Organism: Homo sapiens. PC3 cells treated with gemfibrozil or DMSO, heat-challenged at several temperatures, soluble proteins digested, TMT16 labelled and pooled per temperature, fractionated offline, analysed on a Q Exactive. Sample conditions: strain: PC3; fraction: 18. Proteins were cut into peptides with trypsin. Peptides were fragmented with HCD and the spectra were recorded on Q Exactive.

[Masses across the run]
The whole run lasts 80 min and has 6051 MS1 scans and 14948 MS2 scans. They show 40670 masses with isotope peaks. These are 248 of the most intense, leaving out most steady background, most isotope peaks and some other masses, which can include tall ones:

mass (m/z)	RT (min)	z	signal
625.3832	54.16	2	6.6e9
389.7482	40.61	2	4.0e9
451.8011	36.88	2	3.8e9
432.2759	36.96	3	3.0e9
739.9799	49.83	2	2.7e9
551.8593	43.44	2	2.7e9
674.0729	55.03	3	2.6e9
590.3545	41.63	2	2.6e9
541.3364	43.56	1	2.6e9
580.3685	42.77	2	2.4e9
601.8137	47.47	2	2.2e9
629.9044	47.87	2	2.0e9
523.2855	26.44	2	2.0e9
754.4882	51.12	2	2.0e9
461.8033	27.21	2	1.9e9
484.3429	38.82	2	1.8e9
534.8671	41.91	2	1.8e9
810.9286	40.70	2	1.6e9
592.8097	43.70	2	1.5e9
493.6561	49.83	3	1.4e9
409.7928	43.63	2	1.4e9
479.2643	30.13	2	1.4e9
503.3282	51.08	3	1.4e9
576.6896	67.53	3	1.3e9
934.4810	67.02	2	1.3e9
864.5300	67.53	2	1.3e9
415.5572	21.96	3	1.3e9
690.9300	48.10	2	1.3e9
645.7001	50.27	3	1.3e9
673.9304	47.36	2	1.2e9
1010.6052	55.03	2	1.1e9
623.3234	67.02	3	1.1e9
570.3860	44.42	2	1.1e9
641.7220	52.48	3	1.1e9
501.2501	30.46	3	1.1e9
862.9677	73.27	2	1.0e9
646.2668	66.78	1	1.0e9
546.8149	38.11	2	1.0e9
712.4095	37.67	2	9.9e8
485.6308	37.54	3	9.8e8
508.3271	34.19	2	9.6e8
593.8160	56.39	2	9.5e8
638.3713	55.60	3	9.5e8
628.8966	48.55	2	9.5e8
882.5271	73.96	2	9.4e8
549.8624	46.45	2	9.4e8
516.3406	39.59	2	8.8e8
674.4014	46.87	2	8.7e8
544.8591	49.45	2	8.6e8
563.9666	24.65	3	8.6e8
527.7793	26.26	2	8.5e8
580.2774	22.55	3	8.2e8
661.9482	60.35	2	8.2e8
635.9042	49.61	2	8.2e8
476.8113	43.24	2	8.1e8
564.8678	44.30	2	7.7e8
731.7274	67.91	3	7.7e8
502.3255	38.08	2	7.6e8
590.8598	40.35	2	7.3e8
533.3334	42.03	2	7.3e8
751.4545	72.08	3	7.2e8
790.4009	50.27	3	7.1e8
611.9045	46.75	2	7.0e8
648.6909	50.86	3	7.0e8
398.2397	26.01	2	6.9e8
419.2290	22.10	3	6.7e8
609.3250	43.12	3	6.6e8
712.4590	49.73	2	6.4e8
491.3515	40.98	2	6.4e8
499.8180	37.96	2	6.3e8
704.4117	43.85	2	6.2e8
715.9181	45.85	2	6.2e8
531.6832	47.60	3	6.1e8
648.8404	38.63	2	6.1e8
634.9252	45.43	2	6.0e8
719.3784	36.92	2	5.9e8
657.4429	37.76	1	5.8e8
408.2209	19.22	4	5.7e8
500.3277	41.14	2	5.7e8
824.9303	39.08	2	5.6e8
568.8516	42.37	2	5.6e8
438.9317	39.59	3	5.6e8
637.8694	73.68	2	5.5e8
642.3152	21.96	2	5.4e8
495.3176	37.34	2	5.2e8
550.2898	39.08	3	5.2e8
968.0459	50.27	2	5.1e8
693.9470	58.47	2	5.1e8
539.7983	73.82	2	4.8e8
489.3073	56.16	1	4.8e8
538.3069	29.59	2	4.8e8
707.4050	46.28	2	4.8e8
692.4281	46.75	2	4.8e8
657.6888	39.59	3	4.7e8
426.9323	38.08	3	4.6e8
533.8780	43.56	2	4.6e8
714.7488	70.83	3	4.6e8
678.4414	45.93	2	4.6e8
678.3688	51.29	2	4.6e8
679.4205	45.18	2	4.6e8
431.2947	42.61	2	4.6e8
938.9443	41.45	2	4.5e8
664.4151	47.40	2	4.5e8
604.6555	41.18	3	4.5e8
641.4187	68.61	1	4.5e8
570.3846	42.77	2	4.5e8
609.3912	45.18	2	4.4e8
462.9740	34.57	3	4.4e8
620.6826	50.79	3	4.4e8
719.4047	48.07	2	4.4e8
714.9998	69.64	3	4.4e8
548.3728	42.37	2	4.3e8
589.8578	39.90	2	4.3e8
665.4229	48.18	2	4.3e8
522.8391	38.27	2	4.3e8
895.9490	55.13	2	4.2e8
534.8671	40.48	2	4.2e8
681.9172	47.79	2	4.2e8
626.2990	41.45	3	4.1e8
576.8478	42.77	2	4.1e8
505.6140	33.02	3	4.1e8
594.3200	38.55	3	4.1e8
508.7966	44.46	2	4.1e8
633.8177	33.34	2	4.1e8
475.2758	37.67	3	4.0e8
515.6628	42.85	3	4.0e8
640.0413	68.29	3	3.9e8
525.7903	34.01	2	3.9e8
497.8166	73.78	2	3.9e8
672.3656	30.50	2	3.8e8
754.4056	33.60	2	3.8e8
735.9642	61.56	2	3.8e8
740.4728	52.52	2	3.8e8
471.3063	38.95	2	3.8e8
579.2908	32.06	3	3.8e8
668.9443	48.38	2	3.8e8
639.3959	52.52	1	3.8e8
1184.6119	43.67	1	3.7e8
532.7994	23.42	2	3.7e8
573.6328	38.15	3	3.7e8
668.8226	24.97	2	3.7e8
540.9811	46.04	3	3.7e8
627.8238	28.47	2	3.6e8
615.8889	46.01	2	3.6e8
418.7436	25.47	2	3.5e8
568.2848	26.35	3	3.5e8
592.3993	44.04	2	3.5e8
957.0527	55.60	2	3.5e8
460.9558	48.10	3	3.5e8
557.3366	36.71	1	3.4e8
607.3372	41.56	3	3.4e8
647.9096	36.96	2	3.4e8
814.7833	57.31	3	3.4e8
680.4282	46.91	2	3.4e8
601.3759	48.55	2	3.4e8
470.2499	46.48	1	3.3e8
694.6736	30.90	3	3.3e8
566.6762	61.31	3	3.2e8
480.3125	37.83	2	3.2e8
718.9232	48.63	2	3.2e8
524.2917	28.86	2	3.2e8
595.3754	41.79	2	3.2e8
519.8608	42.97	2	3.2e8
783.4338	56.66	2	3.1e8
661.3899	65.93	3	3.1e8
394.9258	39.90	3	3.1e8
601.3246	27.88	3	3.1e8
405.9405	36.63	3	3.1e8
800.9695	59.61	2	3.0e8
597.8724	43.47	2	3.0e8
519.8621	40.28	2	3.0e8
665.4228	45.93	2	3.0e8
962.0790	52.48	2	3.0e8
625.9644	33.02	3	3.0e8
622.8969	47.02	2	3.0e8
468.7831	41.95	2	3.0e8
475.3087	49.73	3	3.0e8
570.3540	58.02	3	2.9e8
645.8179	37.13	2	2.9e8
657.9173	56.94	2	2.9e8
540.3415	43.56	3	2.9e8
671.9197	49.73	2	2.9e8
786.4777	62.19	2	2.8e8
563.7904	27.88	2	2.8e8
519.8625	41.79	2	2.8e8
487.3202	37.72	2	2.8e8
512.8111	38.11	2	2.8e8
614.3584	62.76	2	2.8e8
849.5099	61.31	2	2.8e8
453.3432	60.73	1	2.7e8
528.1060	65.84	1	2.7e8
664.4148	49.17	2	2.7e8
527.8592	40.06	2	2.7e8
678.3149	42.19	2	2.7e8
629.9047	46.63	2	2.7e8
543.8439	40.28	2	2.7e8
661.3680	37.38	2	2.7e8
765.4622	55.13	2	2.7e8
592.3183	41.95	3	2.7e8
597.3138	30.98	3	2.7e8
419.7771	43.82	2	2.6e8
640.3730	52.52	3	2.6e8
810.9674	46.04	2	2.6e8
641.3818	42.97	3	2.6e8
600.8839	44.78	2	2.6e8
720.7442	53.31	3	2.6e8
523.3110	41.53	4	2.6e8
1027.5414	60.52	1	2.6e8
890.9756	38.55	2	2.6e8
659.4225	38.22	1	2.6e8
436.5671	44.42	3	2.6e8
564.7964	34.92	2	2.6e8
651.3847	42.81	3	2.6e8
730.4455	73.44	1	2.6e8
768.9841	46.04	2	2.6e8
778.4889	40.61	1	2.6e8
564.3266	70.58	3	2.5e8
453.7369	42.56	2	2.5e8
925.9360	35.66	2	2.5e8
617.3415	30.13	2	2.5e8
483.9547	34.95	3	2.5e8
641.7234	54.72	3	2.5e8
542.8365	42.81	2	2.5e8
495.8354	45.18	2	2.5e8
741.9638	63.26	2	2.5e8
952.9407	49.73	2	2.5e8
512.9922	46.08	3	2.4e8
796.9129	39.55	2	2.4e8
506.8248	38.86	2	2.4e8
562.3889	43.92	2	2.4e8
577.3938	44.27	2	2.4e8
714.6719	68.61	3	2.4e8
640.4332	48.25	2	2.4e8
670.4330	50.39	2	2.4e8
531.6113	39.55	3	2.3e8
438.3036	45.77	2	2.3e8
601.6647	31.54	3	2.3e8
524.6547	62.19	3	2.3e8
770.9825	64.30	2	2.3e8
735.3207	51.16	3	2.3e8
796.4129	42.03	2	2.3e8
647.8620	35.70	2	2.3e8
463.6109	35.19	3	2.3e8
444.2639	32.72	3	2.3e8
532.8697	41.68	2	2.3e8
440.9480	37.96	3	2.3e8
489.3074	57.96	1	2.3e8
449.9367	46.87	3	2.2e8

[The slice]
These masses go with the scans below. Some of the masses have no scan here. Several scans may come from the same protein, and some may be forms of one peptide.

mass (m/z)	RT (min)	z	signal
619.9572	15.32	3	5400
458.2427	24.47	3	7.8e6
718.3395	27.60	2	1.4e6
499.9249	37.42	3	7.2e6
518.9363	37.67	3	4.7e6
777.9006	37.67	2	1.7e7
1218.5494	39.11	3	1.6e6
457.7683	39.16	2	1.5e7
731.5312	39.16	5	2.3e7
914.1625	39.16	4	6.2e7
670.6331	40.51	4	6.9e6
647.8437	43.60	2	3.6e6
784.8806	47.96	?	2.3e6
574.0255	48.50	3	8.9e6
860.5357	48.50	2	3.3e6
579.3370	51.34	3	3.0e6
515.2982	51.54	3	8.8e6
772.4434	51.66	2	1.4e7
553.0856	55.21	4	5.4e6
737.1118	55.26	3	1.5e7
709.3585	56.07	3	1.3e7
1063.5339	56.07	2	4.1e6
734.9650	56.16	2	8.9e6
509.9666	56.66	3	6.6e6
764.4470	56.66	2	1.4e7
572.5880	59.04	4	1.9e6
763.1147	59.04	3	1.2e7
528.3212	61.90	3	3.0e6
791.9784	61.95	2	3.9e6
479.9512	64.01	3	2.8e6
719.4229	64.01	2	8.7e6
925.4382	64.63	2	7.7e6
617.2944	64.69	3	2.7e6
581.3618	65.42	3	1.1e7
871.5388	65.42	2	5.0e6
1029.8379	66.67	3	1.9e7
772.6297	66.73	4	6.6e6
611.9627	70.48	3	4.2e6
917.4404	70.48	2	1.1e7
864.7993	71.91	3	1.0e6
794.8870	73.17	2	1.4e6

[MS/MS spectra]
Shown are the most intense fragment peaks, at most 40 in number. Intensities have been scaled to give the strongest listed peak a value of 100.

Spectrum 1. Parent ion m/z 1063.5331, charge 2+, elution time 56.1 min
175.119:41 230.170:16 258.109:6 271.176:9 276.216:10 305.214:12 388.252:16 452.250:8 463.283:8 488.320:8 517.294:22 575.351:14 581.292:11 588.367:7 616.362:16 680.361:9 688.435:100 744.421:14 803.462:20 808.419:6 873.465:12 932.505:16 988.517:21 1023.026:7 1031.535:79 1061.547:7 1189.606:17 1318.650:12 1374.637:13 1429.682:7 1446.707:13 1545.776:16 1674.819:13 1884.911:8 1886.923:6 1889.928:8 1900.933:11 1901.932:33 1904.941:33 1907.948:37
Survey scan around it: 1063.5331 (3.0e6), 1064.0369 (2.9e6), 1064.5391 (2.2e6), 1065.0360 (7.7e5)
First choice: (tmtpro)-M(ox)EVQEQEEDISSLIR - 99%
From: DNA-dependent protein kinase catalytic subunit (PRKDC, P78527)
Interpreted peaks:
175.119: y1
258.109: int. QE
271.176: y2-NH3
305.214: intact tag
452.250: b1
488.320: y4
517.294: b2-CH4SO
575.351: y5
581.292: b2
616.362: b3-CH4SO
680.361: b3
688.435: y6
744.421: b4-CH4SO
803.462: y7
808.419: b4
873.465: b5-CH4SO
932.505: y8
1031.535: precursor-CH4SO(2+)
1061.547: y9
1189.606: y10
1318.650: y11
1374.637: b9-CH4SO
1429.682: y12-NH3
1446.707: y12
1545.776: y13
1674.819: y14

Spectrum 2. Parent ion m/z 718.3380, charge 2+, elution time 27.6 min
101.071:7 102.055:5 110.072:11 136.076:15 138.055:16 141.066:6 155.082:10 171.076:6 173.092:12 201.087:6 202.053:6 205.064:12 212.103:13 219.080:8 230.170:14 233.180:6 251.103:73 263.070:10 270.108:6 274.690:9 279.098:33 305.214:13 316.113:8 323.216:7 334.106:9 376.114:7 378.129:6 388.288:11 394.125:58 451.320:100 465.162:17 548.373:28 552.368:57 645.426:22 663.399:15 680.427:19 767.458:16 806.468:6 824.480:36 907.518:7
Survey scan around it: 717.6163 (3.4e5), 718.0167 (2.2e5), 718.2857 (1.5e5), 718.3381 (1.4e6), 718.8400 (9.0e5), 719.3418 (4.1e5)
First choice: DYDAM(ox)GSQTK(tmtpro) - 99%
From: RuvB-like 2 (RUVBL2, Q9Y230)
Interpreted peaks:
101.071: imm. Q
136.076: imm. Y
205.064: int. M(ox)G
219.080: int. AM(ox)
251.103: a2
279.098: b2
305.214: intact tag
334.106: int. DAM(ox)
376.114: b3-H2O
394.125: b3
451.320: y1
465.162: b4
552.368: y2
663.399: y3-NH3
680.427: y3
767.458: y4
806.468: y5-H2O
824.480: y5
907.518: y6-CH4SO

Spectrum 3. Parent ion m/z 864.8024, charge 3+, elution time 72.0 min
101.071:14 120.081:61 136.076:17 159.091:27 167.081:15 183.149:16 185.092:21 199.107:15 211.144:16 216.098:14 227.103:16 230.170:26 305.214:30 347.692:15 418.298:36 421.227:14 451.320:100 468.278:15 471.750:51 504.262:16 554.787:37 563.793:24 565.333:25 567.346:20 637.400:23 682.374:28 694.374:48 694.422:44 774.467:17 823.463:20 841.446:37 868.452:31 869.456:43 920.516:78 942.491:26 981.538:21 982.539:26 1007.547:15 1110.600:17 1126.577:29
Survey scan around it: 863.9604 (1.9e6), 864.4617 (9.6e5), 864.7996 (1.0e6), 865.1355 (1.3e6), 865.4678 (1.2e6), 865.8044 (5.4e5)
First choice: (tmtpro)-IM(ox)EFTTTLLNTSPEGWK(tmtpro) - 99%
From: DNA-dependent protein kinase catalytic subunit (PRKDC, P78527)
Interpreted peaks:
120.081: imm. F
159.091: imm. W
167.081: int. SP-H2O
185.092: int. SP
199.107: int. PE-CO
216.098: int. NT
227.103: int. PE
305.214: intact tag
418.298: b1
451.320: y1
565.333: b2
637.400: y2
694.374: b3
694.422: y3
823.463: y4
841.446: b4
920.516: y5
942.491: b5
1007.547: y6
1126.577: b7-H2O

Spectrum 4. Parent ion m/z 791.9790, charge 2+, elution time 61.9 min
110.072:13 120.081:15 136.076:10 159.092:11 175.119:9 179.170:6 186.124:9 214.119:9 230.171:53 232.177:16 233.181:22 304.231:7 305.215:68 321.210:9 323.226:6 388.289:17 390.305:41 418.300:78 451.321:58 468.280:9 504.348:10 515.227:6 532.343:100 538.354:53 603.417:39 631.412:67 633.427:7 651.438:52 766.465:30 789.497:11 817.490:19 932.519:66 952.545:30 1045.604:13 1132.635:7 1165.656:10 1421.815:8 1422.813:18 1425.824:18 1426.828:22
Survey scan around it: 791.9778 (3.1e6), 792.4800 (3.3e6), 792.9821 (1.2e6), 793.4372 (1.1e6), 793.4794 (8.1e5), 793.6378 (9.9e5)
First choice: (tmtpro)-LNVWDLSK(tmtpro) - 99%
From: Histone-binding protein RBBP7 (RBBP7, Q16576) (or a close relative)
Interpreted peaks:
159.092: imm. W
186.124: int. NV-CO
214.119: int. NV
305.215: intact tag
390.305: a1
418.300: b1
451.321: y1
504.348: a2
515.227: int. NVWD
532.343: b2
538.354: y2
603.417: a3
631.412: b3
633.427: y3-H2O
651.438: y3
766.465: y4
789.497: a4
817.490: b4
932.519: b5
952.545: y5
1045.604: b6
1132.635: b7
1165.656: y7

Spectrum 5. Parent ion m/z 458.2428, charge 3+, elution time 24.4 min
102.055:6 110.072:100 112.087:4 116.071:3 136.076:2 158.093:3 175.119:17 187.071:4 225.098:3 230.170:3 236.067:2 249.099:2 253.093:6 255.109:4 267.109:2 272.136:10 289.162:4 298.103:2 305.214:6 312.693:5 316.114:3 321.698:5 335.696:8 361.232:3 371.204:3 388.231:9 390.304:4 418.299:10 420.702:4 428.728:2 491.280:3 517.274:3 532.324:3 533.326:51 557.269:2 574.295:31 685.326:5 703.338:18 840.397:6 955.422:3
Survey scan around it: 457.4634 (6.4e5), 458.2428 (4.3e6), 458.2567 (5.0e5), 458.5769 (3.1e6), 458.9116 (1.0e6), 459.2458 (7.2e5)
First choice: (tmtpro)-IN(deam)HEGEVNR - 99%
From: Histone-binding protein RBBP7 (RBBP7, Q16576) (or a close relative)
Interpreted peaks:
102.055: imm. E
110.072: imm. H
112.087: imm. R-NH3
158.093: y1-NH3
175.119: y1
187.071: int. EG
225.098: int. N(deam)H-CO
249.099: int. HE-H2O
253.093: int. N(deam)H
267.109: int. HE
272.136: y2-NH3
289.162: y2
298.103: int. EGE-H2O
305.214: intact tag
316.114: int. EGE
335.696: b3(2+)
371.204: y3-NH3
388.231: y3
390.304: a1
418.299: b1
420.702: y7(2+)
428.728: b5(2+)
517.274: y4
533.326: b2
557.269: y5-NH3
574.295: y5
685.326: y6-H2O
703.338: y6
840.397: y7
955.422: y8

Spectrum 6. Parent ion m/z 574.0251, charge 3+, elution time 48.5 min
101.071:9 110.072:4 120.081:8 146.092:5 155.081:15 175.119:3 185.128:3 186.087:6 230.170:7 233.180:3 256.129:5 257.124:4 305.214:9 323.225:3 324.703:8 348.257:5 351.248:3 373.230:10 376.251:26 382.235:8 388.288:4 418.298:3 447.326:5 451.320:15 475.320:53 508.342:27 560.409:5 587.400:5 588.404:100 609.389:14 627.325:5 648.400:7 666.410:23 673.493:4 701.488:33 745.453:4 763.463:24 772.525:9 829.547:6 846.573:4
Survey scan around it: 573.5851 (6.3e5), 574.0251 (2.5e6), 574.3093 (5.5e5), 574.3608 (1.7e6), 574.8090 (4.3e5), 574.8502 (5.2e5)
First choice: (tmtpro)-AVLIAGQPGTGK(tmtpro) - 99%
From: RuvB-like 2 (RUVBL2, Q9Y230)
Interpreted peaks:
101.071: imm. Q
155.081: int. PG
185.128: int. IA
186.087: int. GQ
256.129: int. PGT
257.124: int. AGQ
305.214: intact tag
324.703: y4-H2O(2+)
348.257: a1
373.230: y5-H2O(2+)
376.251: b1
382.235: y5(2+)
447.326: a2
451.320: y1
475.320: b2
508.342: y2
560.409: a3
588.404: b3
609.389: y3
648.400: y4-H2O
666.410: y4
673.493: a4
701.488: b4
745.453: y5-H2O
763.463: y5
772.525: b5
829.547: b6

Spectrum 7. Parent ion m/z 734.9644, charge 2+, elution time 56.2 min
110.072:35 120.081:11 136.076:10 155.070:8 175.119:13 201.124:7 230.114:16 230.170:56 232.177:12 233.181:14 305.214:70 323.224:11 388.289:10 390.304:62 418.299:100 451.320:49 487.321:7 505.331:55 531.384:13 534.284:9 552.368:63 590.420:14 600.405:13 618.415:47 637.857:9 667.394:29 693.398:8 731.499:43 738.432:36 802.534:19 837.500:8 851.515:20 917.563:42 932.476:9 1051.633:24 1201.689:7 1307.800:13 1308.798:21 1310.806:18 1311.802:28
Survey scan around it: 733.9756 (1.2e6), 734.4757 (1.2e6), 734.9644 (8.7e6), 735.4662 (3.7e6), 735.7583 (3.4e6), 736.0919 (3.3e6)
First choice: (tmtpro)-ISLLADTK(tmtpro) - 99%
From: DNA-dependent protein kinase catalytic subunit (PRKDC, P78527)
Interpreted peaks:
201.124: int. SL
305.214: intact tag
390.304: a1
418.299: b1
451.320: y1
487.321: b2-H2O
505.331: b2
552.368: y2
590.420: a3
600.405: b3-H2O
618.415: b3
667.394: y3
731.499: b4
738.432: y4
802.534: b5
851.515: y5
917.563: b6
1051.633: y7

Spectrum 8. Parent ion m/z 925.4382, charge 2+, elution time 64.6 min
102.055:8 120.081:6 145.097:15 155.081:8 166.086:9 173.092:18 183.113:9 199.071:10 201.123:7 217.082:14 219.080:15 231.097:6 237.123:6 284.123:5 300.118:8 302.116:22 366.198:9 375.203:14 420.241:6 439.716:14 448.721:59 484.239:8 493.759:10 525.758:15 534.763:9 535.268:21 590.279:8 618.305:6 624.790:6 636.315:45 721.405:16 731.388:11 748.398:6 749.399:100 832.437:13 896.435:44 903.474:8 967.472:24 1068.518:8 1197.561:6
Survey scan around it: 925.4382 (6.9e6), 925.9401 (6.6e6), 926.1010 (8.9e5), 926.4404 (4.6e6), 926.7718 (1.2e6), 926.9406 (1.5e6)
First choice: (tmtpro)-DDTIM(ox)ATESEVTAF - 99%
From: Adenosine kinase (ADK, P55263)
Interpreted peaks:
102.055: imm. E
120.081: imm. F
145.097: int. AT-CO
155.081: int. AT-H2O
166.086: y1
173.092: int. AT
183.113: int. VT-H2O
199.071: int. DT-H2O
201.123: int. VT
217.082: int. DT
219.080: int. M(ox)A
231.097: int. TE
237.123: y2
420.241: b1
535.268: b2
618.305: b3-H2O
636.315: b3
721.405: a4
731.388: b4-H2O
749.399: b4
832.437: b5-CH4SO
896.435: b5
903.474: b6-CH4SO
967.472: b6
1068.518: b7
1197.561: b8

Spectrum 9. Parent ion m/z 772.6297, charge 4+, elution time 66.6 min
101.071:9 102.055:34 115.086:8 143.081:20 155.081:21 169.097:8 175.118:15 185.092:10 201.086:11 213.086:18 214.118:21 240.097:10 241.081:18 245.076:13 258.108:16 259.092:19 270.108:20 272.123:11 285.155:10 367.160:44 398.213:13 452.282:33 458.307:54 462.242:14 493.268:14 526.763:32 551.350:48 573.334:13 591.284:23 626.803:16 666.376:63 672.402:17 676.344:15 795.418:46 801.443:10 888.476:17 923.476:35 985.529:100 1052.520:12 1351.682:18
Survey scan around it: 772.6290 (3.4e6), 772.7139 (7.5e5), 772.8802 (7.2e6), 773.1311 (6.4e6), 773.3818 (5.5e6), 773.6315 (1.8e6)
First choice: (tmtpro)-FVDEQEEAAAAAAEPGPDPSEVDGLLR - 99%
From: Actin-related protein 2/3 complex subunit 5-like protein (ARPC5L, Q9BPX5)
Interpreted peaks:
101.071: imm. Q
102.055: imm. E
115.086: int. AA-CO
143.081: int. AA
155.081: int. PG
175.118: y1
185.092: int. PS
201.086: int. EA
213.086: int. PD
214.118: int. AAA
240.097: int. EQ-H2O
241.081: int. EE-H2O
245.076: int. DE
258.108: int. EQ
259.092: int. EE
270.108: int. GPD
272.123: int. EAA
285.155: int. AAAA
367.160: int. PGPD
452.282: b1
458.307: y4
493.268: y9(2+)
551.350: b2
573.334: y5
666.376: b3
672.402: y6
676.344: y13(2+)
795.418: b4
801.443: y7
888.476: y8
923.476: b5
985.529: y9
1052.520: b6
1351.682: y13

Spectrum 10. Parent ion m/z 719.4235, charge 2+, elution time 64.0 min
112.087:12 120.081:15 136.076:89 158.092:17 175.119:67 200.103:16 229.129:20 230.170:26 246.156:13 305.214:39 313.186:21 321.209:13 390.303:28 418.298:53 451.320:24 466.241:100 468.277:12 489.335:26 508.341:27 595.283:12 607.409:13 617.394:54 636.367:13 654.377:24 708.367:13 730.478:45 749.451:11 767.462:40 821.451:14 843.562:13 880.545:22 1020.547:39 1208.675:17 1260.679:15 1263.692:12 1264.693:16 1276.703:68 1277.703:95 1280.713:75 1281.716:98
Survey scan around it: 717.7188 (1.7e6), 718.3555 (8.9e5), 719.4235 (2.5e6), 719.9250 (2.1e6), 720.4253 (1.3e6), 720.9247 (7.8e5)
First choice: (tmtpro)-LAQLLEGYAR - 99%
From: Ubiquitin carboxyl-terminal hydrolase 19 (USP19, O94966)
Interpreted peaks:
112.087: imm. R-NH3
136.076: imm. Y
158.092: y1-NH3
175.119: y1
200.103: int. AQ
229.129: y2-NH3
246.156: y2
305.214: intact tag
313.186: int. AQL
390.303: a1
418.298: b1
466.241: y4
489.335: b2
595.283: y5
617.394: b3
708.367: y6
730.478: b4
821.451: y7
843.562: b5
1020.547: y9

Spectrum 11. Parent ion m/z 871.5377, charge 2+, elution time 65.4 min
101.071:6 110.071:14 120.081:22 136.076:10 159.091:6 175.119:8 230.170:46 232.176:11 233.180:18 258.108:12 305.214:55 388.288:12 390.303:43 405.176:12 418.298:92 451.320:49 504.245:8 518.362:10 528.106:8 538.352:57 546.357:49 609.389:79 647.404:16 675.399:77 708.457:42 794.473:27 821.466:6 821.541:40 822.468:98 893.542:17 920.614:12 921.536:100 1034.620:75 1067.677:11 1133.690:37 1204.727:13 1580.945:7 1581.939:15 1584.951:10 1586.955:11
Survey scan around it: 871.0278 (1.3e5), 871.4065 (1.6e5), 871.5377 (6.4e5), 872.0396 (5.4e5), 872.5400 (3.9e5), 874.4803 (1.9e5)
First choice: (tmtpro)-LQEFVLVASK(tmtpro) - 99%
From: Ubiquitin carboxyl-terminal hydrolase 19 (USP19, O94966)
Interpreted peaks:
101.071: imm. Q
120.081: imm. F
258.108: int. QE
305.214: intact tag
390.303: a1
405.176: int. QEF
418.298: b1
451.320: y1
504.245: int. QEFV
518.362: a2
538.352: y2
546.357: b2
609.389: y3
647.404: a3
675.399: b3
708.457: y4
794.473: a4
821.541: y5
822.468: b4
893.542: a5
920.614: y6
921.536: b5
1034.620: b6
1067.677: y7
1133.690: b7
1204.727: b8

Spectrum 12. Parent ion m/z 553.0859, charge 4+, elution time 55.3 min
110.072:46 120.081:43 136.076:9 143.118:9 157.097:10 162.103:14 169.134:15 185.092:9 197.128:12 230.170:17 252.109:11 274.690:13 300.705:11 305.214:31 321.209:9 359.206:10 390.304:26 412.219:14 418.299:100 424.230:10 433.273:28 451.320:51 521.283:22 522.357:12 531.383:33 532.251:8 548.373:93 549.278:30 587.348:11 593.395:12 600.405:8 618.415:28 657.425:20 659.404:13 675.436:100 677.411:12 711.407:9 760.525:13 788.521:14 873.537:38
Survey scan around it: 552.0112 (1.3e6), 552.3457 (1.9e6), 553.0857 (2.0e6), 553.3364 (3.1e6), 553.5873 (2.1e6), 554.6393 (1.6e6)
First choice: (tmtpro)-LISGLPSLNHPVEPK(tmtpro) - 99%
From: N-alpha-acetyltransferase 25, NatB auxiliary subunit (NAA25, Q14CX7)
Interpreted peaks:
110.072: imm. H
157.097: int. PS-CO
169.134: int. PV-CO
185.092: int. PS
197.128: int. PV
252.109: int. NH
274.690: y2(2+)
305.214: intact tag
390.304: a1
412.219: int. PSLN
418.299: b1
451.320: y1
531.383: b2
548.373: y2
549.278: int. PSLNH
600.405: b3-H2O
618.415: b3
657.425: b4-H2O
659.404: y3-H2O
675.436: b4
677.411: y3
711.407: y10(2+)
760.525: a5
788.521: b5
873.537: y5

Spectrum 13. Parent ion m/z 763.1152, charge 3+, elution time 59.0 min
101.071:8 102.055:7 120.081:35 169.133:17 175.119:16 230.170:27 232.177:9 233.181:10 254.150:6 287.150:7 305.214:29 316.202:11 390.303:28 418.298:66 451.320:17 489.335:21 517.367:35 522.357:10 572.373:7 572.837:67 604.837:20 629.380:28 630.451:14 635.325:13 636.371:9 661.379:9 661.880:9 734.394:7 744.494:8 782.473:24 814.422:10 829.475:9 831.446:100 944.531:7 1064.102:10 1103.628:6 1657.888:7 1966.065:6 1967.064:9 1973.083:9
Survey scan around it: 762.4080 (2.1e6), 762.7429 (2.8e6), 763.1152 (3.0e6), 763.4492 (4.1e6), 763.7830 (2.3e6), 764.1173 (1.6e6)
First choice: (tmtpro)-LVINTEEVFRPYAK(tmtpro) - 99%
From: DNA-dependent protein kinase catalytic subunit (PRKDC, P78527)
Interpreted peaks:
102.055: imm. E
120.081: imm. F
305.214: intact tag
390.303: a1
418.298: b1
451.320: y1
517.367: b2
522.357: y2
630.451: b3
744.494: b4
782.473: y4
1103.628: b7
1657.888: y11

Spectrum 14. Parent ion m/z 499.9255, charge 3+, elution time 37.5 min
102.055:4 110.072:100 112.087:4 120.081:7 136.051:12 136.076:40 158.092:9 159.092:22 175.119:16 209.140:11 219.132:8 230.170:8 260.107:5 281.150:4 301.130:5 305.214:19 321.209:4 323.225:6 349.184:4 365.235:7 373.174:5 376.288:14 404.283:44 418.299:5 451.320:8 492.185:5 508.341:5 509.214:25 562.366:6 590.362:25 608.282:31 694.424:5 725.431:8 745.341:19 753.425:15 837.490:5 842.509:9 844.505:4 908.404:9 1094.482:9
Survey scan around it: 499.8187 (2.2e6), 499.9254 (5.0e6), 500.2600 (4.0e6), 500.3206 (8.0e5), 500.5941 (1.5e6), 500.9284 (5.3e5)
First choice: (tmtpro)-VWYHVC(cam)SSR - 99%
From: ATP-dependent RNA helicase DDX1 (DDX1, Q92499)
Interpreted peaks:
110.072: imm. H
112.087: imm. R-NH3
136.076: imm. Y
158.092: y1-NH3
159.092: imm. W
175.119: y1
260.107: int. VC(cam)
301.130: int. YH
305.214: intact tag
349.184: y3
373.174: y6(2+)
376.288: a1
404.283: b1
492.185: y4-NH3
509.214: y4
562.366: a2
590.362: b2
608.282: y5
725.431: a3
745.341: y6
753.425: b3
908.404: y7
1094.482: y8

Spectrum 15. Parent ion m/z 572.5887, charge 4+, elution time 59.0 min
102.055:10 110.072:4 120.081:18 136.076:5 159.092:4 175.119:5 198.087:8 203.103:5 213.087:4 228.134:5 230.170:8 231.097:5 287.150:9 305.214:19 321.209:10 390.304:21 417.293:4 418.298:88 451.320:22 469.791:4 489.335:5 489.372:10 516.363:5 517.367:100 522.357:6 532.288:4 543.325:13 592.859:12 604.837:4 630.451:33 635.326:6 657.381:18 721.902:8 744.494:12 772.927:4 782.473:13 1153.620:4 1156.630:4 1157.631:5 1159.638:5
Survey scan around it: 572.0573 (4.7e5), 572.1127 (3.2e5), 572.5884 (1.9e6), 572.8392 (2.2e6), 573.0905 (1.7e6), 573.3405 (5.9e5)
Same neutral mass as scan 13, at another charge and at about the same time. Recurring here: that scan's b1, b2, b3, b4, y1, y2 and y4.
First choice: (tmtpro)-LVINTEEVFRPYAK(tmtpro) - 99%
From: DNA-dependent protein kinase catalytic subunit (PRKDC, P78527)
Interpreted peaks:
102.055: imm. E
120.081: imm. F
136.076: imm. Y
203.103: int. TE-CO
213.087: int. TE-H2O
228.134: int. IN
231.097: int. TE
305.214: intact tag
390.304: a1
418.298: b1
451.320: y1
469.791: y5(2+)
489.372: a2
517.367: b2
522.357: y2
532.288: int. EVFR
543.325: y6(2+)
592.859: y7(2+)
630.451: b3
657.381: y8(2+)
721.902: y9(2+)
744.494: b4
782.473: y4

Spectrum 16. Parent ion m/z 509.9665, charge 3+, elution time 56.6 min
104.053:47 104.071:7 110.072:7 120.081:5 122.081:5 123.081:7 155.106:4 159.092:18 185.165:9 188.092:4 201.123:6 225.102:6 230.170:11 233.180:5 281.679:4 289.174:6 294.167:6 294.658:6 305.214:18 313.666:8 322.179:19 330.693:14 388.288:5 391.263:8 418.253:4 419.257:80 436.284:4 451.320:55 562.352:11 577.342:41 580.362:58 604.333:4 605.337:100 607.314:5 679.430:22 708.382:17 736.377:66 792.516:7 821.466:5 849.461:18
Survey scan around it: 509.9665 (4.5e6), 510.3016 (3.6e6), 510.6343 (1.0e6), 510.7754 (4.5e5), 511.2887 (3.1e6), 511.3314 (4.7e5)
First choice: (tmtpro)-NWMLVEK(tmtpro) - 99%
From: Adenosine kinase (ADK, P55263)
Interpreted peaks:
104.053: imm. M
159.092: imm. W
281.679: y2-H2O(2+)
305.214: intact tag
391.263: a1
419.257: b1
451.320: y1
562.352: y2-H2O
577.342: a2
580.362: y2
605.337: b2
679.430: y3
708.382: a3
736.377: b3
792.516: y4
821.466: a4
849.461: b4

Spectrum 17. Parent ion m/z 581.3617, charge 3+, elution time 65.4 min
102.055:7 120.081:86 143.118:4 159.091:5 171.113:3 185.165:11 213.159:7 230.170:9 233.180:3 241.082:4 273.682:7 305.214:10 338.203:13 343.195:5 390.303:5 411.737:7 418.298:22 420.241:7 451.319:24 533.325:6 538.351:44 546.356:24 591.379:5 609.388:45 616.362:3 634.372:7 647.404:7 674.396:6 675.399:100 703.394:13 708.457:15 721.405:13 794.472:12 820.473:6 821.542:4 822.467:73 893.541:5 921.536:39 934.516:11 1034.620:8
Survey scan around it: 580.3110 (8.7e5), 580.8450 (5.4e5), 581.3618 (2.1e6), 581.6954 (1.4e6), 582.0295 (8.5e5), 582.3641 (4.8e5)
The same neutral mass as scan 11, in a different charge state and at about the same time. Recurring here: scan 11's b4, b5, b6, y1, y2, y3, y4 and y5.
First choice: (tmtpro)-LQEFVLVASK(tmtpro) - 99%
From: Ubiquitin carboxyl-terminal hydrolase 19 (USP19, O94966)
Interpreted peaks:
102.055: imm. E
120.081: imm. F
143.118: int. VA-CO
171.113: int. VA
185.165: int. VL-CO
213.159: int. VL
305.214: intact tag
390.303: a1
418.298: b1
451.319: y1
538.351: y2
546.356: b2
591.379: y3-H2O
609.388: y3
647.404: a3
675.399: b3
708.457: y4
794.472: a4
821.542: y5
822.467: b4
893.541: a5
921.536: b5
1034.620: b6

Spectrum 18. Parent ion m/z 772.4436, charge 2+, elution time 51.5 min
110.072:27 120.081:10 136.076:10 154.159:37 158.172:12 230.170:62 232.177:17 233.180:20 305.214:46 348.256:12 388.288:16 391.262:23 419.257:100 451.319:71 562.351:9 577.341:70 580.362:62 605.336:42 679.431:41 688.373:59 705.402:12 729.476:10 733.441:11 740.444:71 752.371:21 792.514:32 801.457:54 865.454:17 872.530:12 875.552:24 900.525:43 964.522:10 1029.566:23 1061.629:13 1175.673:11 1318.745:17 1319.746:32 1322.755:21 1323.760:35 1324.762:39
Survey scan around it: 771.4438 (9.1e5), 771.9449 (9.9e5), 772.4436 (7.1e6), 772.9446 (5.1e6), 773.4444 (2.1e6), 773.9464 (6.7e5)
Compared with scan 16, this peptide measures about 15.99 Da heavier. Shared peaks include scan 16's b1, b2, y1, y2, y3 and y4. Shifted by that mass: that scan's b3 to 752.371, b4 to 865.454.
First choice: (tmtpro)-NWM(ox)LVEK(tmtpro) - 99%
From: Adenosine kinase (ADK, P55263)
Interpreted peaks:
305.214: intact tag
391.262: a1
419.257: b1
451.319: y1
562.351: y2-H2O
577.341: a2
580.362: y2
605.336: b2
679.431: y3
688.373: b3-CH4SO
740.444: precursor-CH4SO(2+)
752.371: b3
792.514: y4
801.457: b4-CH4SO
865.454: b4
875.552: y5-CH4SO
900.525: b5-CH4SO
964.522: b5
1029.566: b6-CH4SO
1061.629: y6-CH4SO

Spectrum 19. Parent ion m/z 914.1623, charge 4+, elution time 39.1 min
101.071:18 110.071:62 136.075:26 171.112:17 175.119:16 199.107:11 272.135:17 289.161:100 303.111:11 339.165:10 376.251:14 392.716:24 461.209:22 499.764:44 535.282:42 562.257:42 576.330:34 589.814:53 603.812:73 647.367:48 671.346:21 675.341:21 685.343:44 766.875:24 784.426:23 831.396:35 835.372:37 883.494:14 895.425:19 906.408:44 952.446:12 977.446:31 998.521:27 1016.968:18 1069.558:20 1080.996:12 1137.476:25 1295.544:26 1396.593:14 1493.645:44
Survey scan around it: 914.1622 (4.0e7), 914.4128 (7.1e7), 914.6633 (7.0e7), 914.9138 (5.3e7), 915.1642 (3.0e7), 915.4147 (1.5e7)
First choice: (tmtpro)-AAEAHVDAHYYEQNEQPTGTC(cam)AAC(cam)ITGDNR - 99%
From: Adenosine kinase (ADK, P55263)
Interpreted peaks:
101.071: imm. Q
110.071: imm. H
136.075: imm. Y
171.112: int. PT-CO
175.119: y1
199.107: int. PT
272.135: y2-NH3
289.161: y2
303.111: int. C(cam)AA
376.251: b1
392.716: b5(2+)
461.209: y4
499.764: b7(2+)
535.282: b8(2+)
562.257: y5
576.330: b3
603.812: b9(2+)
647.367: b4
675.341: y6
685.343: b10(2+)
766.875: b11(2+)
784.426: b5
831.396: b12(2+)
835.372: y7
883.494: b6
895.425: b13(2+)
906.408: y8
952.446: b14(2+)
977.446: y9
998.521: b7
1016.968: b15(2+)
1069.558: b8
1080.996: b16(2+)
1137.476: y10
1295.544: y12
1396.593: y13
1493.645: y14

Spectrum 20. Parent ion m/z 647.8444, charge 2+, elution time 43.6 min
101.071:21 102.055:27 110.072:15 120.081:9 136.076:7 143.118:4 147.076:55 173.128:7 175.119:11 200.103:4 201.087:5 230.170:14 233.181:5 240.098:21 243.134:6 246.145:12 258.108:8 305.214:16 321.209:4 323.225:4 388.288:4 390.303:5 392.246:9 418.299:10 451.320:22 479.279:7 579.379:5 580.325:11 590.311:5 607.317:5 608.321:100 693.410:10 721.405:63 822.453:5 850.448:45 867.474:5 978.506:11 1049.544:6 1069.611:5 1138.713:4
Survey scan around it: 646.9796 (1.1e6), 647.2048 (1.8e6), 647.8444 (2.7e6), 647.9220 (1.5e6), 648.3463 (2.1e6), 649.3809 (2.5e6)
First choice: (tmtpro)-SSEIEQAVQ - 99%
From: Actin-related protein 2/3 complex subunit 5-like protein (ARPC5L, Q9BPX5)
Interpreted peaks:
101.071: imm. Q
102.055: imm. E
147.076: y1
200.103: int. QA
240.098: int. EQ-H2O
243.134: int. EI
246.145: y2
258.108: int. EQ
305.214: intact tag
392.246: b1
479.279: b2
580.325: a3
590.311: b3-H2O
608.321: b3
693.410: a4
721.405: b4
822.453: a5
850.448: b5
978.506: b6
1049.544: b7

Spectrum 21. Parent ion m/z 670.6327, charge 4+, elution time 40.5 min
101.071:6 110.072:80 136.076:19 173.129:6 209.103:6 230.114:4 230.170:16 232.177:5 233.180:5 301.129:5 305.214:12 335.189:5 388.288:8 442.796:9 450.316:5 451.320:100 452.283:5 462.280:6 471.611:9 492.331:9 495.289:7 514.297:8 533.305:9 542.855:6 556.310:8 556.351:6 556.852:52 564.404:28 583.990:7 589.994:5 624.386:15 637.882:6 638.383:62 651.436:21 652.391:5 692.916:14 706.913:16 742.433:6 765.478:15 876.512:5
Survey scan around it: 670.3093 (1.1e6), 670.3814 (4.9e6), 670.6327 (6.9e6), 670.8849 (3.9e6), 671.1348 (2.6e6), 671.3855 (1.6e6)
First choice: (tmtpro)-FK(tmtpro)VEYHAGGSTQNSIK(tmtpro) via the M+1 peak - 99%
From: Adenosine kinase (ADK, P55263)
Interpreted peaks:
101.071: imm. Q
110.072: imm. H
136.076: imm. Y
209.103: int. HA
230.114: int. TQ
301.129: int. YH
305.214: intact tag
442.796: b2(2+)
451.320: y1
452.283: b1
471.611: b6(3+)
492.331: b3(2+)
495.289: b7(3+)
514.297: b8(3+)
533.305: b9(3+)
556.852: b4(2+)
564.404: y2
638.383: b5(2+)
651.436: y3
706.913: b6(2+)
742.433: b7(2+)
765.478: y4
876.512: y5-NH3

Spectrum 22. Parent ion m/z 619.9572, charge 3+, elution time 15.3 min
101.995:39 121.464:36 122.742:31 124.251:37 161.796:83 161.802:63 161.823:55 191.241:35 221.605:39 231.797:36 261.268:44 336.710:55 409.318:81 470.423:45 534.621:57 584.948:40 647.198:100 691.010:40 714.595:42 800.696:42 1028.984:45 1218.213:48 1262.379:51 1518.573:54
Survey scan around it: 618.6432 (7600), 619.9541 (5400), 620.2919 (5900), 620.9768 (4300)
First choice: unidentified

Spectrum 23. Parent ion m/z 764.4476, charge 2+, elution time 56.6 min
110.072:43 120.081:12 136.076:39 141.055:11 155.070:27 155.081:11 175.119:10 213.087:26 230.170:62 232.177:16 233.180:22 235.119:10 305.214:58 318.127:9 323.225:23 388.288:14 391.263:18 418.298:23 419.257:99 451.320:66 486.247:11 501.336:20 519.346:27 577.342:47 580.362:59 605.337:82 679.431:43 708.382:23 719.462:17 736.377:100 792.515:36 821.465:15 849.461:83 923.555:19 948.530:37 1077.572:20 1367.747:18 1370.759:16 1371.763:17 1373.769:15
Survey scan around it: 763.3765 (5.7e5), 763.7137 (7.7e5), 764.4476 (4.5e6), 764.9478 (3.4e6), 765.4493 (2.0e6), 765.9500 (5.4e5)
The same neutral mass as scan 16, in a different charge state and at about the same time. Shared peaks include that scan's b1, b2, b3, b4, y1, y2, y3 and y4.
First choice: (tmtpro)-NWMLVEK(tmtpro) - 99%
From: Adenosine kinase (ADK, P55263)
Interpreted peaks:
305.214: intact tag
318.127: int. WM
391.263: a1
419.257: b1
451.320: y1
577.342: a2
580.362: y2
605.337: b2
679.431: y3
708.382: a3
736.377: b3
792.515: y4
821.465: a4
849.461: b4
923.555: y5
948.530: b5
1077.572: b6

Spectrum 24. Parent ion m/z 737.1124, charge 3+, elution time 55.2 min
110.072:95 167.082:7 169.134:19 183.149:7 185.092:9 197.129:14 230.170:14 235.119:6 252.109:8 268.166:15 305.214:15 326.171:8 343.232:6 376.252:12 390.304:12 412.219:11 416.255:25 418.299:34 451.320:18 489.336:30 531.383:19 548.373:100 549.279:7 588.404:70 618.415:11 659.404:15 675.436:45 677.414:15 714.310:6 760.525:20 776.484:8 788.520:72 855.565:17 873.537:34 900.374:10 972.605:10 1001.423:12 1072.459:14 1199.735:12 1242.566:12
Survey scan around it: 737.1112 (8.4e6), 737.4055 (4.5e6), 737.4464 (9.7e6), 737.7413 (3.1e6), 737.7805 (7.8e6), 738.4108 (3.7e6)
The same neutral mass as scan 12, in a different charge state and at about the same time. Shared peaks include scan 12's b2, b3, b4, b5, y1, y2, y3 and y5.
First choice: (tmtpro)-LISGLPSLNHPVEPK(tmtpro) - 99%
From: N-alpha-acetyltransferase 25, NatB auxiliary subunit (NAA25, Q14CX7)
Interpreted peaks:
110.072: imm. H
167.082: int. PS-H2O
169.134: int. PV-CO
185.092: int. PS
197.129: int. PV
235.119: int. HP
252.109: int. NH
268.166: int. GLP
305.214: intact tag
326.171: int. PVE
390.304: a1
412.219: int. PSLN
418.299: b1
451.320: y1
531.383: b2
548.373: y2
549.279: int. PSLNH
618.415: b3
659.404: y3-H2O
675.436: b4
677.414: y3
760.525: a5
776.484: y4
788.520: b5
873.537: y5
972.605: b7
1199.735: b9

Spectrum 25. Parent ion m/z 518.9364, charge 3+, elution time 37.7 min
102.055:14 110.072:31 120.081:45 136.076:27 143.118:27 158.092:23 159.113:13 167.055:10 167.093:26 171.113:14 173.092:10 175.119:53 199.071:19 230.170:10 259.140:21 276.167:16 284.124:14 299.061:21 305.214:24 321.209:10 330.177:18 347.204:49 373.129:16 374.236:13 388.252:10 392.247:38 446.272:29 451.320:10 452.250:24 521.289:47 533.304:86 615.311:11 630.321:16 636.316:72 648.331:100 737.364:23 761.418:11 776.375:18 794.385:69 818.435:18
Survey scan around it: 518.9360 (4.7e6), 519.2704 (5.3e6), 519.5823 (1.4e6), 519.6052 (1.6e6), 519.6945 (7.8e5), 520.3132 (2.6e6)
First choice: (tmtpro)-SEDTGLDSVATR - 99%
From: Ubiquitin carboxyl-terminal hydrolase 19 (USP19, O94966)
Interpreted peaks:
102.055: imm. E
143.118: int. GL-CO
158.092: y1-NH3
171.113: int. GL
173.092: int. AT
175.119: y1
259.140: y2-NH3
276.167: y2
305.214: intact tag
330.177: y3-NH3
347.204: y3
392.247: b1
446.272: y4
521.289: b2
533.304: y5
630.321: y6-H2O
636.316: b3
648.331: y6
737.364: b4
761.418: y7
776.375: b5-H2O
794.385: b5
818.435: y8

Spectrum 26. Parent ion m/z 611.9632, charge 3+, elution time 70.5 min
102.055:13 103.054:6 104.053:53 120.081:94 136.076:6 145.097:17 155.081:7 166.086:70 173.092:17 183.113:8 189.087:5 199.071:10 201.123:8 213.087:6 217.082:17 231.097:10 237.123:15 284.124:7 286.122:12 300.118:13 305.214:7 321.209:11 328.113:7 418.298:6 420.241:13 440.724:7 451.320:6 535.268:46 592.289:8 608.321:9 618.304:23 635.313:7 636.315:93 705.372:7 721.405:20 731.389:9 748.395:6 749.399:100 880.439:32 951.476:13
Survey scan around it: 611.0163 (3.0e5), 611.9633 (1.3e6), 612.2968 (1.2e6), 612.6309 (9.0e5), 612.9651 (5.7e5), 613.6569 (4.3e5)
Relative to scan 8, this peptide measures about 15.99 Da lighter. Recurring here: that scan's b1, b2, b3, b4, y1 and y2. Moved by the same mass: scan 8's b5 to 880.439, b6 to 951.476.
First choice: (tmtpro)-DDTIMATESEVTAF - 99%
From: Adenosine kinase (ADK, P55263)
Interpreted peaks:
102.055: imm. E
104.053: imm. M
120.081: imm. F
145.097: int. AT-CO
155.081: int. AT-H2O
166.086: y1
173.092: int. AT
183.113: int. VT-H2O
189.087: int. DT-CO
199.071: int. DT-H2O
201.123: int. VT
213.087: int. TE-H2O
217.082: int. DT
231.097: int. TE
237.123: y2
305.214: intact tag
420.241: b1
535.268: b2
608.321: a3
618.304: b3-H2O
636.315: b3
721.405: a4
731.389: b4-H2O
749.399: b4
880.439: b5
951.476: b6

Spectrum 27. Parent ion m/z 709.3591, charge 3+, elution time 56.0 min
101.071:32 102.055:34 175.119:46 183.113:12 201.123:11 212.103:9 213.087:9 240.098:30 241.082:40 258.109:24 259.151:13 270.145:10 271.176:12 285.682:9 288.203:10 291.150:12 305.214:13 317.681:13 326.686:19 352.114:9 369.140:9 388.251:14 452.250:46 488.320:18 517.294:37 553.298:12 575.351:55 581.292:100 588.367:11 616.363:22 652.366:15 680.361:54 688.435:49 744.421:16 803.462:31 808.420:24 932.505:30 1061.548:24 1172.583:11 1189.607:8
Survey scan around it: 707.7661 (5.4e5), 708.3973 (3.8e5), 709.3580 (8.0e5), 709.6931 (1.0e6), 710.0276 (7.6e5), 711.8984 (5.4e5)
Same neutral mass as scan 1, at another charge and at about the same time. Shared peaks include scan 1's y1, y4, y5, y6, y7, y8, y9 and y10.
First choice: (tmtpro)-M(ox)EVQEQEEDISSLIR - 99%
From: DNA-dependent protein kinase catalytic subunit (PRKDC, P78527)
Interpreted peaks:
101.071: imm. Q
102.055: imm. E
175.119: y1
183.113: int. IS-H2O
201.123: int. IS
240.098: int. QE-H2O
258.109: int. QE
271.176: y2-NH3
288.203: y2
305.214: intact tag
452.250: b1
488.320: y4
517.294: b2-CH4SO
553.298: a2
575.351: y5
581.292: b2
616.363: b3-CH4SO
652.366: a3
680.361: b3
688.435: y6
744.421: b4-CH4SO
803.462: y7
808.420: b4
932.505: y8
1061.548: y9
1172.583: y10-NH3
1189.607: y10

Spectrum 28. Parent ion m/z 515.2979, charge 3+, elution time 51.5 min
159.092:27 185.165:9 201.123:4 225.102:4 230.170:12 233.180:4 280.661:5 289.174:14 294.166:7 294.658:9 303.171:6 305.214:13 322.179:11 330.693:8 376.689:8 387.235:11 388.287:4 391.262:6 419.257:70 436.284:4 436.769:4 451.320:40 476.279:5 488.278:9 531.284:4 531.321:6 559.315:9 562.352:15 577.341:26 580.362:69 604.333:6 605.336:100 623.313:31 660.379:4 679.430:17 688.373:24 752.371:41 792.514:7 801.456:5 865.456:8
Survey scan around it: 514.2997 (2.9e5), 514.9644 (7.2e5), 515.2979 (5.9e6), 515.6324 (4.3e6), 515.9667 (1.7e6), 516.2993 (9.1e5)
The same neutral mass as scan 18, in a different charge state and at about the same time. Recurring here: that scan's b1, b2, b3, b4, y1, y2, y3 and y4.
First choice: (tmtpro)-NWM(ox)LVEK(tmtpro) - 99%
From: Adenosine kinase (ADK, P55263)
Interpreted peaks:
159.092: imm. W
305.214: intact tag
391.262: a1
419.257: b1
451.320: y1
562.352: y2-H2O
577.341: a2
580.362: y2
605.336: b2
679.430: y3
688.373: b3-CH4SO
752.371: b3
792.514: y4
801.456: b4-CH4SO
865.456: b4

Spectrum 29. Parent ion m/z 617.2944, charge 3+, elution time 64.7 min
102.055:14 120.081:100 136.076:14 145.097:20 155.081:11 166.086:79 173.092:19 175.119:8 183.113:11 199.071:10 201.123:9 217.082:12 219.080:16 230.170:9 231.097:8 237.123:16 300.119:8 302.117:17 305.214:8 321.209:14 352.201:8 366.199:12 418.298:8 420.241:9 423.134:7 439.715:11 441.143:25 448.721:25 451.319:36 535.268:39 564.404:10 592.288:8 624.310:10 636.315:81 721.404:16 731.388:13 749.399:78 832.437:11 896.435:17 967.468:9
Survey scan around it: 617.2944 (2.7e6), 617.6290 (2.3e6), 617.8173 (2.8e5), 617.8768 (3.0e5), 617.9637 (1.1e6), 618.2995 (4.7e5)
The same neutral mass as scan 8, in a different charge state and at about the same time. Recurring here: scan 8's b1, b2, b3, b4, b5, b6, y1 and y2.
First choice: (tmtpro)-DDTIM(ox)ATESEVTAF - 99%
From: Adenosine kinase (ADK, P55263)
Interpreted peaks:
102.055: imm. E
120.081: imm. F
145.097: int. AT-CO
155.081: int. AT-H2O
166.086: y1
173.092: int. AT
183.113: int. VT-H2O
199.071: int. DT-H2O
201.123: int. VT
217.082: int. DT
219.080: int. M(ox)A
231.097: int. TE
237.123: y2
305.214: intact tag
420.241: b1
535.268: b2
636.315: b3
721.404: a4
731.388: b4-H2O
749.399: b4
832.437: b5-CH4SO
896.435: b5
967.468: b6

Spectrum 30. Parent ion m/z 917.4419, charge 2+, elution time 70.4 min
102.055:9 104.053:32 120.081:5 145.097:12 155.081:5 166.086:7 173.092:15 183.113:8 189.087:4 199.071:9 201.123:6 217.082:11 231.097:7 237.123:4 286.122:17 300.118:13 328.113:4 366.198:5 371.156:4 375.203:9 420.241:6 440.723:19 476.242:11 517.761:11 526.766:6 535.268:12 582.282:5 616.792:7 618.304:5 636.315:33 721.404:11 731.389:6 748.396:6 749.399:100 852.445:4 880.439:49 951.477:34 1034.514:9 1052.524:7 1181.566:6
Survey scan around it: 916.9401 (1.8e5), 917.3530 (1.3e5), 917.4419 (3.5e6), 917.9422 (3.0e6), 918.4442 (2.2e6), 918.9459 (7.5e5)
The same neutral mass as scan 26, at another charge and at about the same time. Recurring here: scan 26's b1, b2, b3, b4, b5, b6, y1 and y2.
First choice: (tmtpro)-DDTIMATESEVTAF - 99%
From: Adenosine kinase (ADK, P55263)
Interpreted peaks:
102.055: imm. E
104.053: imm. M
120.081: imm. F
145.097: int. AT-CO
155.081: int. AT-H2O
166.086: y1
173.092: int. AT
183.113: int. VT-H2O
189.087: int. DT-CO
199.071: int. DT-H2O
201.123: int. VT
217.082: int. DT
231.097: int. TE
237.123: y2
420.241: b1
535.268: b2
618.304: b3-H2O
636.315: b3
721.404: a4
731.389: b4-H2O
749.399: b4
852.445: a5
880.439: b5
951.477: b6
1034.514: b7-H2O
1052.524: b7
1181.566: b8

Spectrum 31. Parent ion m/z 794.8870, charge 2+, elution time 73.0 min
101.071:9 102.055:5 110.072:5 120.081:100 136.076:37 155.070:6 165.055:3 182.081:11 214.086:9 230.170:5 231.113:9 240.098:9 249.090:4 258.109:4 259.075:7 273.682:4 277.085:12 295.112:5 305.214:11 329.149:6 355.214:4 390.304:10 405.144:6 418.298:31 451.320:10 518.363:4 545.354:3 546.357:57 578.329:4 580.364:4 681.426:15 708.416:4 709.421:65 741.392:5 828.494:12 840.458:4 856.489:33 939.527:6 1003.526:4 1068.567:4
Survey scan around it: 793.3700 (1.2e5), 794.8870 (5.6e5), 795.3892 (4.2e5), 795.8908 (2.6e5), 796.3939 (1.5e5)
First choice: (tmtpro)-LQYFM(ox)EQFY - 99%
From: DNA-dependent protein kinase catalytic subunit (PRKDC, P78527)
Interpreted peaks:
101.071: imm. Q
102.055: imm. E
120.081: imm. F
136.076: imm. Y
182.081: y1
240.098: int. EQ-H2O
249.090: int. M(ox)E-CO
258.109: int. EQ
259.075: int. M(ox)E-H2O
277.085: int. M(ox)E
295.112: int. FM(ox)
305.214: intact tag
329.149: y2
390.304: a1
405.144: int. M(ox)EQ
418.298: b1
518.363: a2
546.357: b2
681.426: a3
709.421: b3
828.494: a4
856.489: b4
939.527: b5-CH4SO
1003.526: b5
1068.567: b6-CH4SO

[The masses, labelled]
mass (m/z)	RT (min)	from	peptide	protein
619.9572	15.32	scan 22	unassigned	-
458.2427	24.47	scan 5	(tmtpro)-IN(deam)HEGEVNR	RBBP7 (or a close relative)
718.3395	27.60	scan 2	DYDAM(ox)GSQTK(tmtpro)	RUVBL2
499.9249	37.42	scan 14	(tmtpro)-VWYHVC(cam)SSR	DDX1
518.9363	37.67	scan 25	(tmtpro)-SEDTGLDSVATR	USP19
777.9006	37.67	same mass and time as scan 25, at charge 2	(tmtpro)-SEDTGLDSVATR	USP19
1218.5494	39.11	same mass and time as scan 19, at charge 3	(tmtpro)-AAEAHVDAHYYEQNEQPTGTC(cam)AAC(cam)ITGDNR	ADK
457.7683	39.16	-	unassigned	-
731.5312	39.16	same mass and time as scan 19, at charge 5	(tmtpro)-AAEAHVDAHYYEQNEQPTGTC(cam)AAC(cam)ITGDNR	ADK
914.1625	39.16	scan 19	(tmtpro)-AAEAHVDAHYYEQNEQPTGTC(cam)AAC(cam)ITGDNR	ADK
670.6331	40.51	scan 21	(tmtpro)-FK(tmtpro)VEYHAGGSTQNSIK(tmtpro) via the M+1 peak	ADK
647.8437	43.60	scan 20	(tmtpro)-SSEIEQAVQ	ARPC5L
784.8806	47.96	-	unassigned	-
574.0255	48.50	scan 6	(tmtpro)-AVLIAGQPGTGK(tmtpro)	RUVBL2
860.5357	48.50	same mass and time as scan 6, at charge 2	(tmtpro)-AVLIAGQPGTGK(tmtpro)	RUVBL2
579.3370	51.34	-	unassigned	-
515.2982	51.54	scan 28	(tmtpro)-NWM(ox)LVEK(tmtpro)	ADK
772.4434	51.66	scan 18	(tmtpro)-NWM(ox)LVEK(tmtpro)	ADK
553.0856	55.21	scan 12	(tmtpro)-LISGLPSLNHPVEPK(tmtpro)	NAA25
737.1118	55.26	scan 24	(tmtpro)-LISGLPSLNHPVEPK(tmtpro)	NAA25
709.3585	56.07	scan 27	(tmtpro)-M(ox)EVQEQEEDISSLIR	PRKDC
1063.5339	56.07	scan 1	(tmtpro)-M(ox)EVQEQEEDISSLIR	PRKDC
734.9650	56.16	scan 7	(tmtpro)-ISLLADTK(tmtpro)	PRKDC
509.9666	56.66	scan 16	(tmtpro)-NWMLVEK(tmtpro)	ADK
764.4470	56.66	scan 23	(tmtpro)-NWMLVEK(tmtpro)	ADK
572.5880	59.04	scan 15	(tmtpro)-LVINTEEVFRPYAK(tmtpro)	PRKDC
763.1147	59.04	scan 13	(tmtpro)-LVINTEEVFRPYAK(tmtpro)	PRKDC
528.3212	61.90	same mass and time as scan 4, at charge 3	(tmtpro)-LNVWDLSK(tmtpro)	RBBP7 (or a close relative)
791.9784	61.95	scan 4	(tmtpro)-LNVWDLSK(tmtpro)	RBBP7 (or a close relative)
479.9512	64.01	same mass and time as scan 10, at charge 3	(tmtpro)-LAQLLEGYAR	USP19
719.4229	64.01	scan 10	(tmtpro)-LAQLLEGYAR	USP19
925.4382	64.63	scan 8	(tmtpro)-DDTIM(ox)ATESEVTAF	ADK
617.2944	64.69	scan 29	(tmtpro)-DDTIM(ox)ATESEVTAF	ADK
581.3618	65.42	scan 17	(tmtpro)-LQEFVLVASK(tmtpro)	USP19
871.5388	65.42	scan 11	(tmtpro)-LQEFVLVASK(tmtpro)	USP19
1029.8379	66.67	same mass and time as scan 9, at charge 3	(tmtpro)-FVDEQEEAAAAAAEPGPDPSEVDGLLR	ARPC5L
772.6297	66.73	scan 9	(tmtpro)-FVDEQEEAAAAAAEPGPDPSEVDGLLR	ARPC5L
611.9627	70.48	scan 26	(tmtpro)-DDTIMATESEVTAF	ADK
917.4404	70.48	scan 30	(tmtpro)-DDTIMATESEVTAF	ADK
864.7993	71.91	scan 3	(tmtpro)-IM(ox)EFTTTLLNTSPEGWK(tmtpro)	PRKDC
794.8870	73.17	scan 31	(tmtpro)-LQYFM(ox)EQFY	PRKDC

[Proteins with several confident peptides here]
- Scans 1, 3, 7, 13, 15, 27 and 31: 5 peptides of DNA-dependent protein kinase catalytic subunit (PRKDC, P78527). These scans cover residues 338-346, 1341-1357, 1676-1683, 2149-2162 and 3218-3232 of its 4128 residues.
- Scans 2 and 6: 2 peptides of RuvB-like 2 (RUVBL2, Q9Y230). These scans cover residues 72-83 and 214-223 of its 463 residues.
- Scans 4 and 5: 2 peptides of Histone-binding protein RBBP7 (RBBP7, Q16576). These scans cover residues 120-128 and 341-348 of its 425 residues. Each could also come from a close relative.
- Scans 8, 16, 18, 19, 21, 23, 26, 28, 29 and 30: 4 peptides of Adenosine kinase (ADK, P55263). These scans cover residues 73-88, 120-149, 172-178 and 286-299 of its 362 residues.
- Scans 9 and 20: 2 peptides of Actin-related protein 2/3 complex subunit 5-like protein (ARPC5L, Q9BPX5). These scans cover residues 23-49 and 90-98 of its 153 residues.
- Scans 10, 11, 17 and 25: 3 peptides of Ubiquitin carboxyl-terminal hydrolase 19 (USP19, O94966). These scans cover residues 434-445, 856-865 and 1029-1038 of its 1318 residues.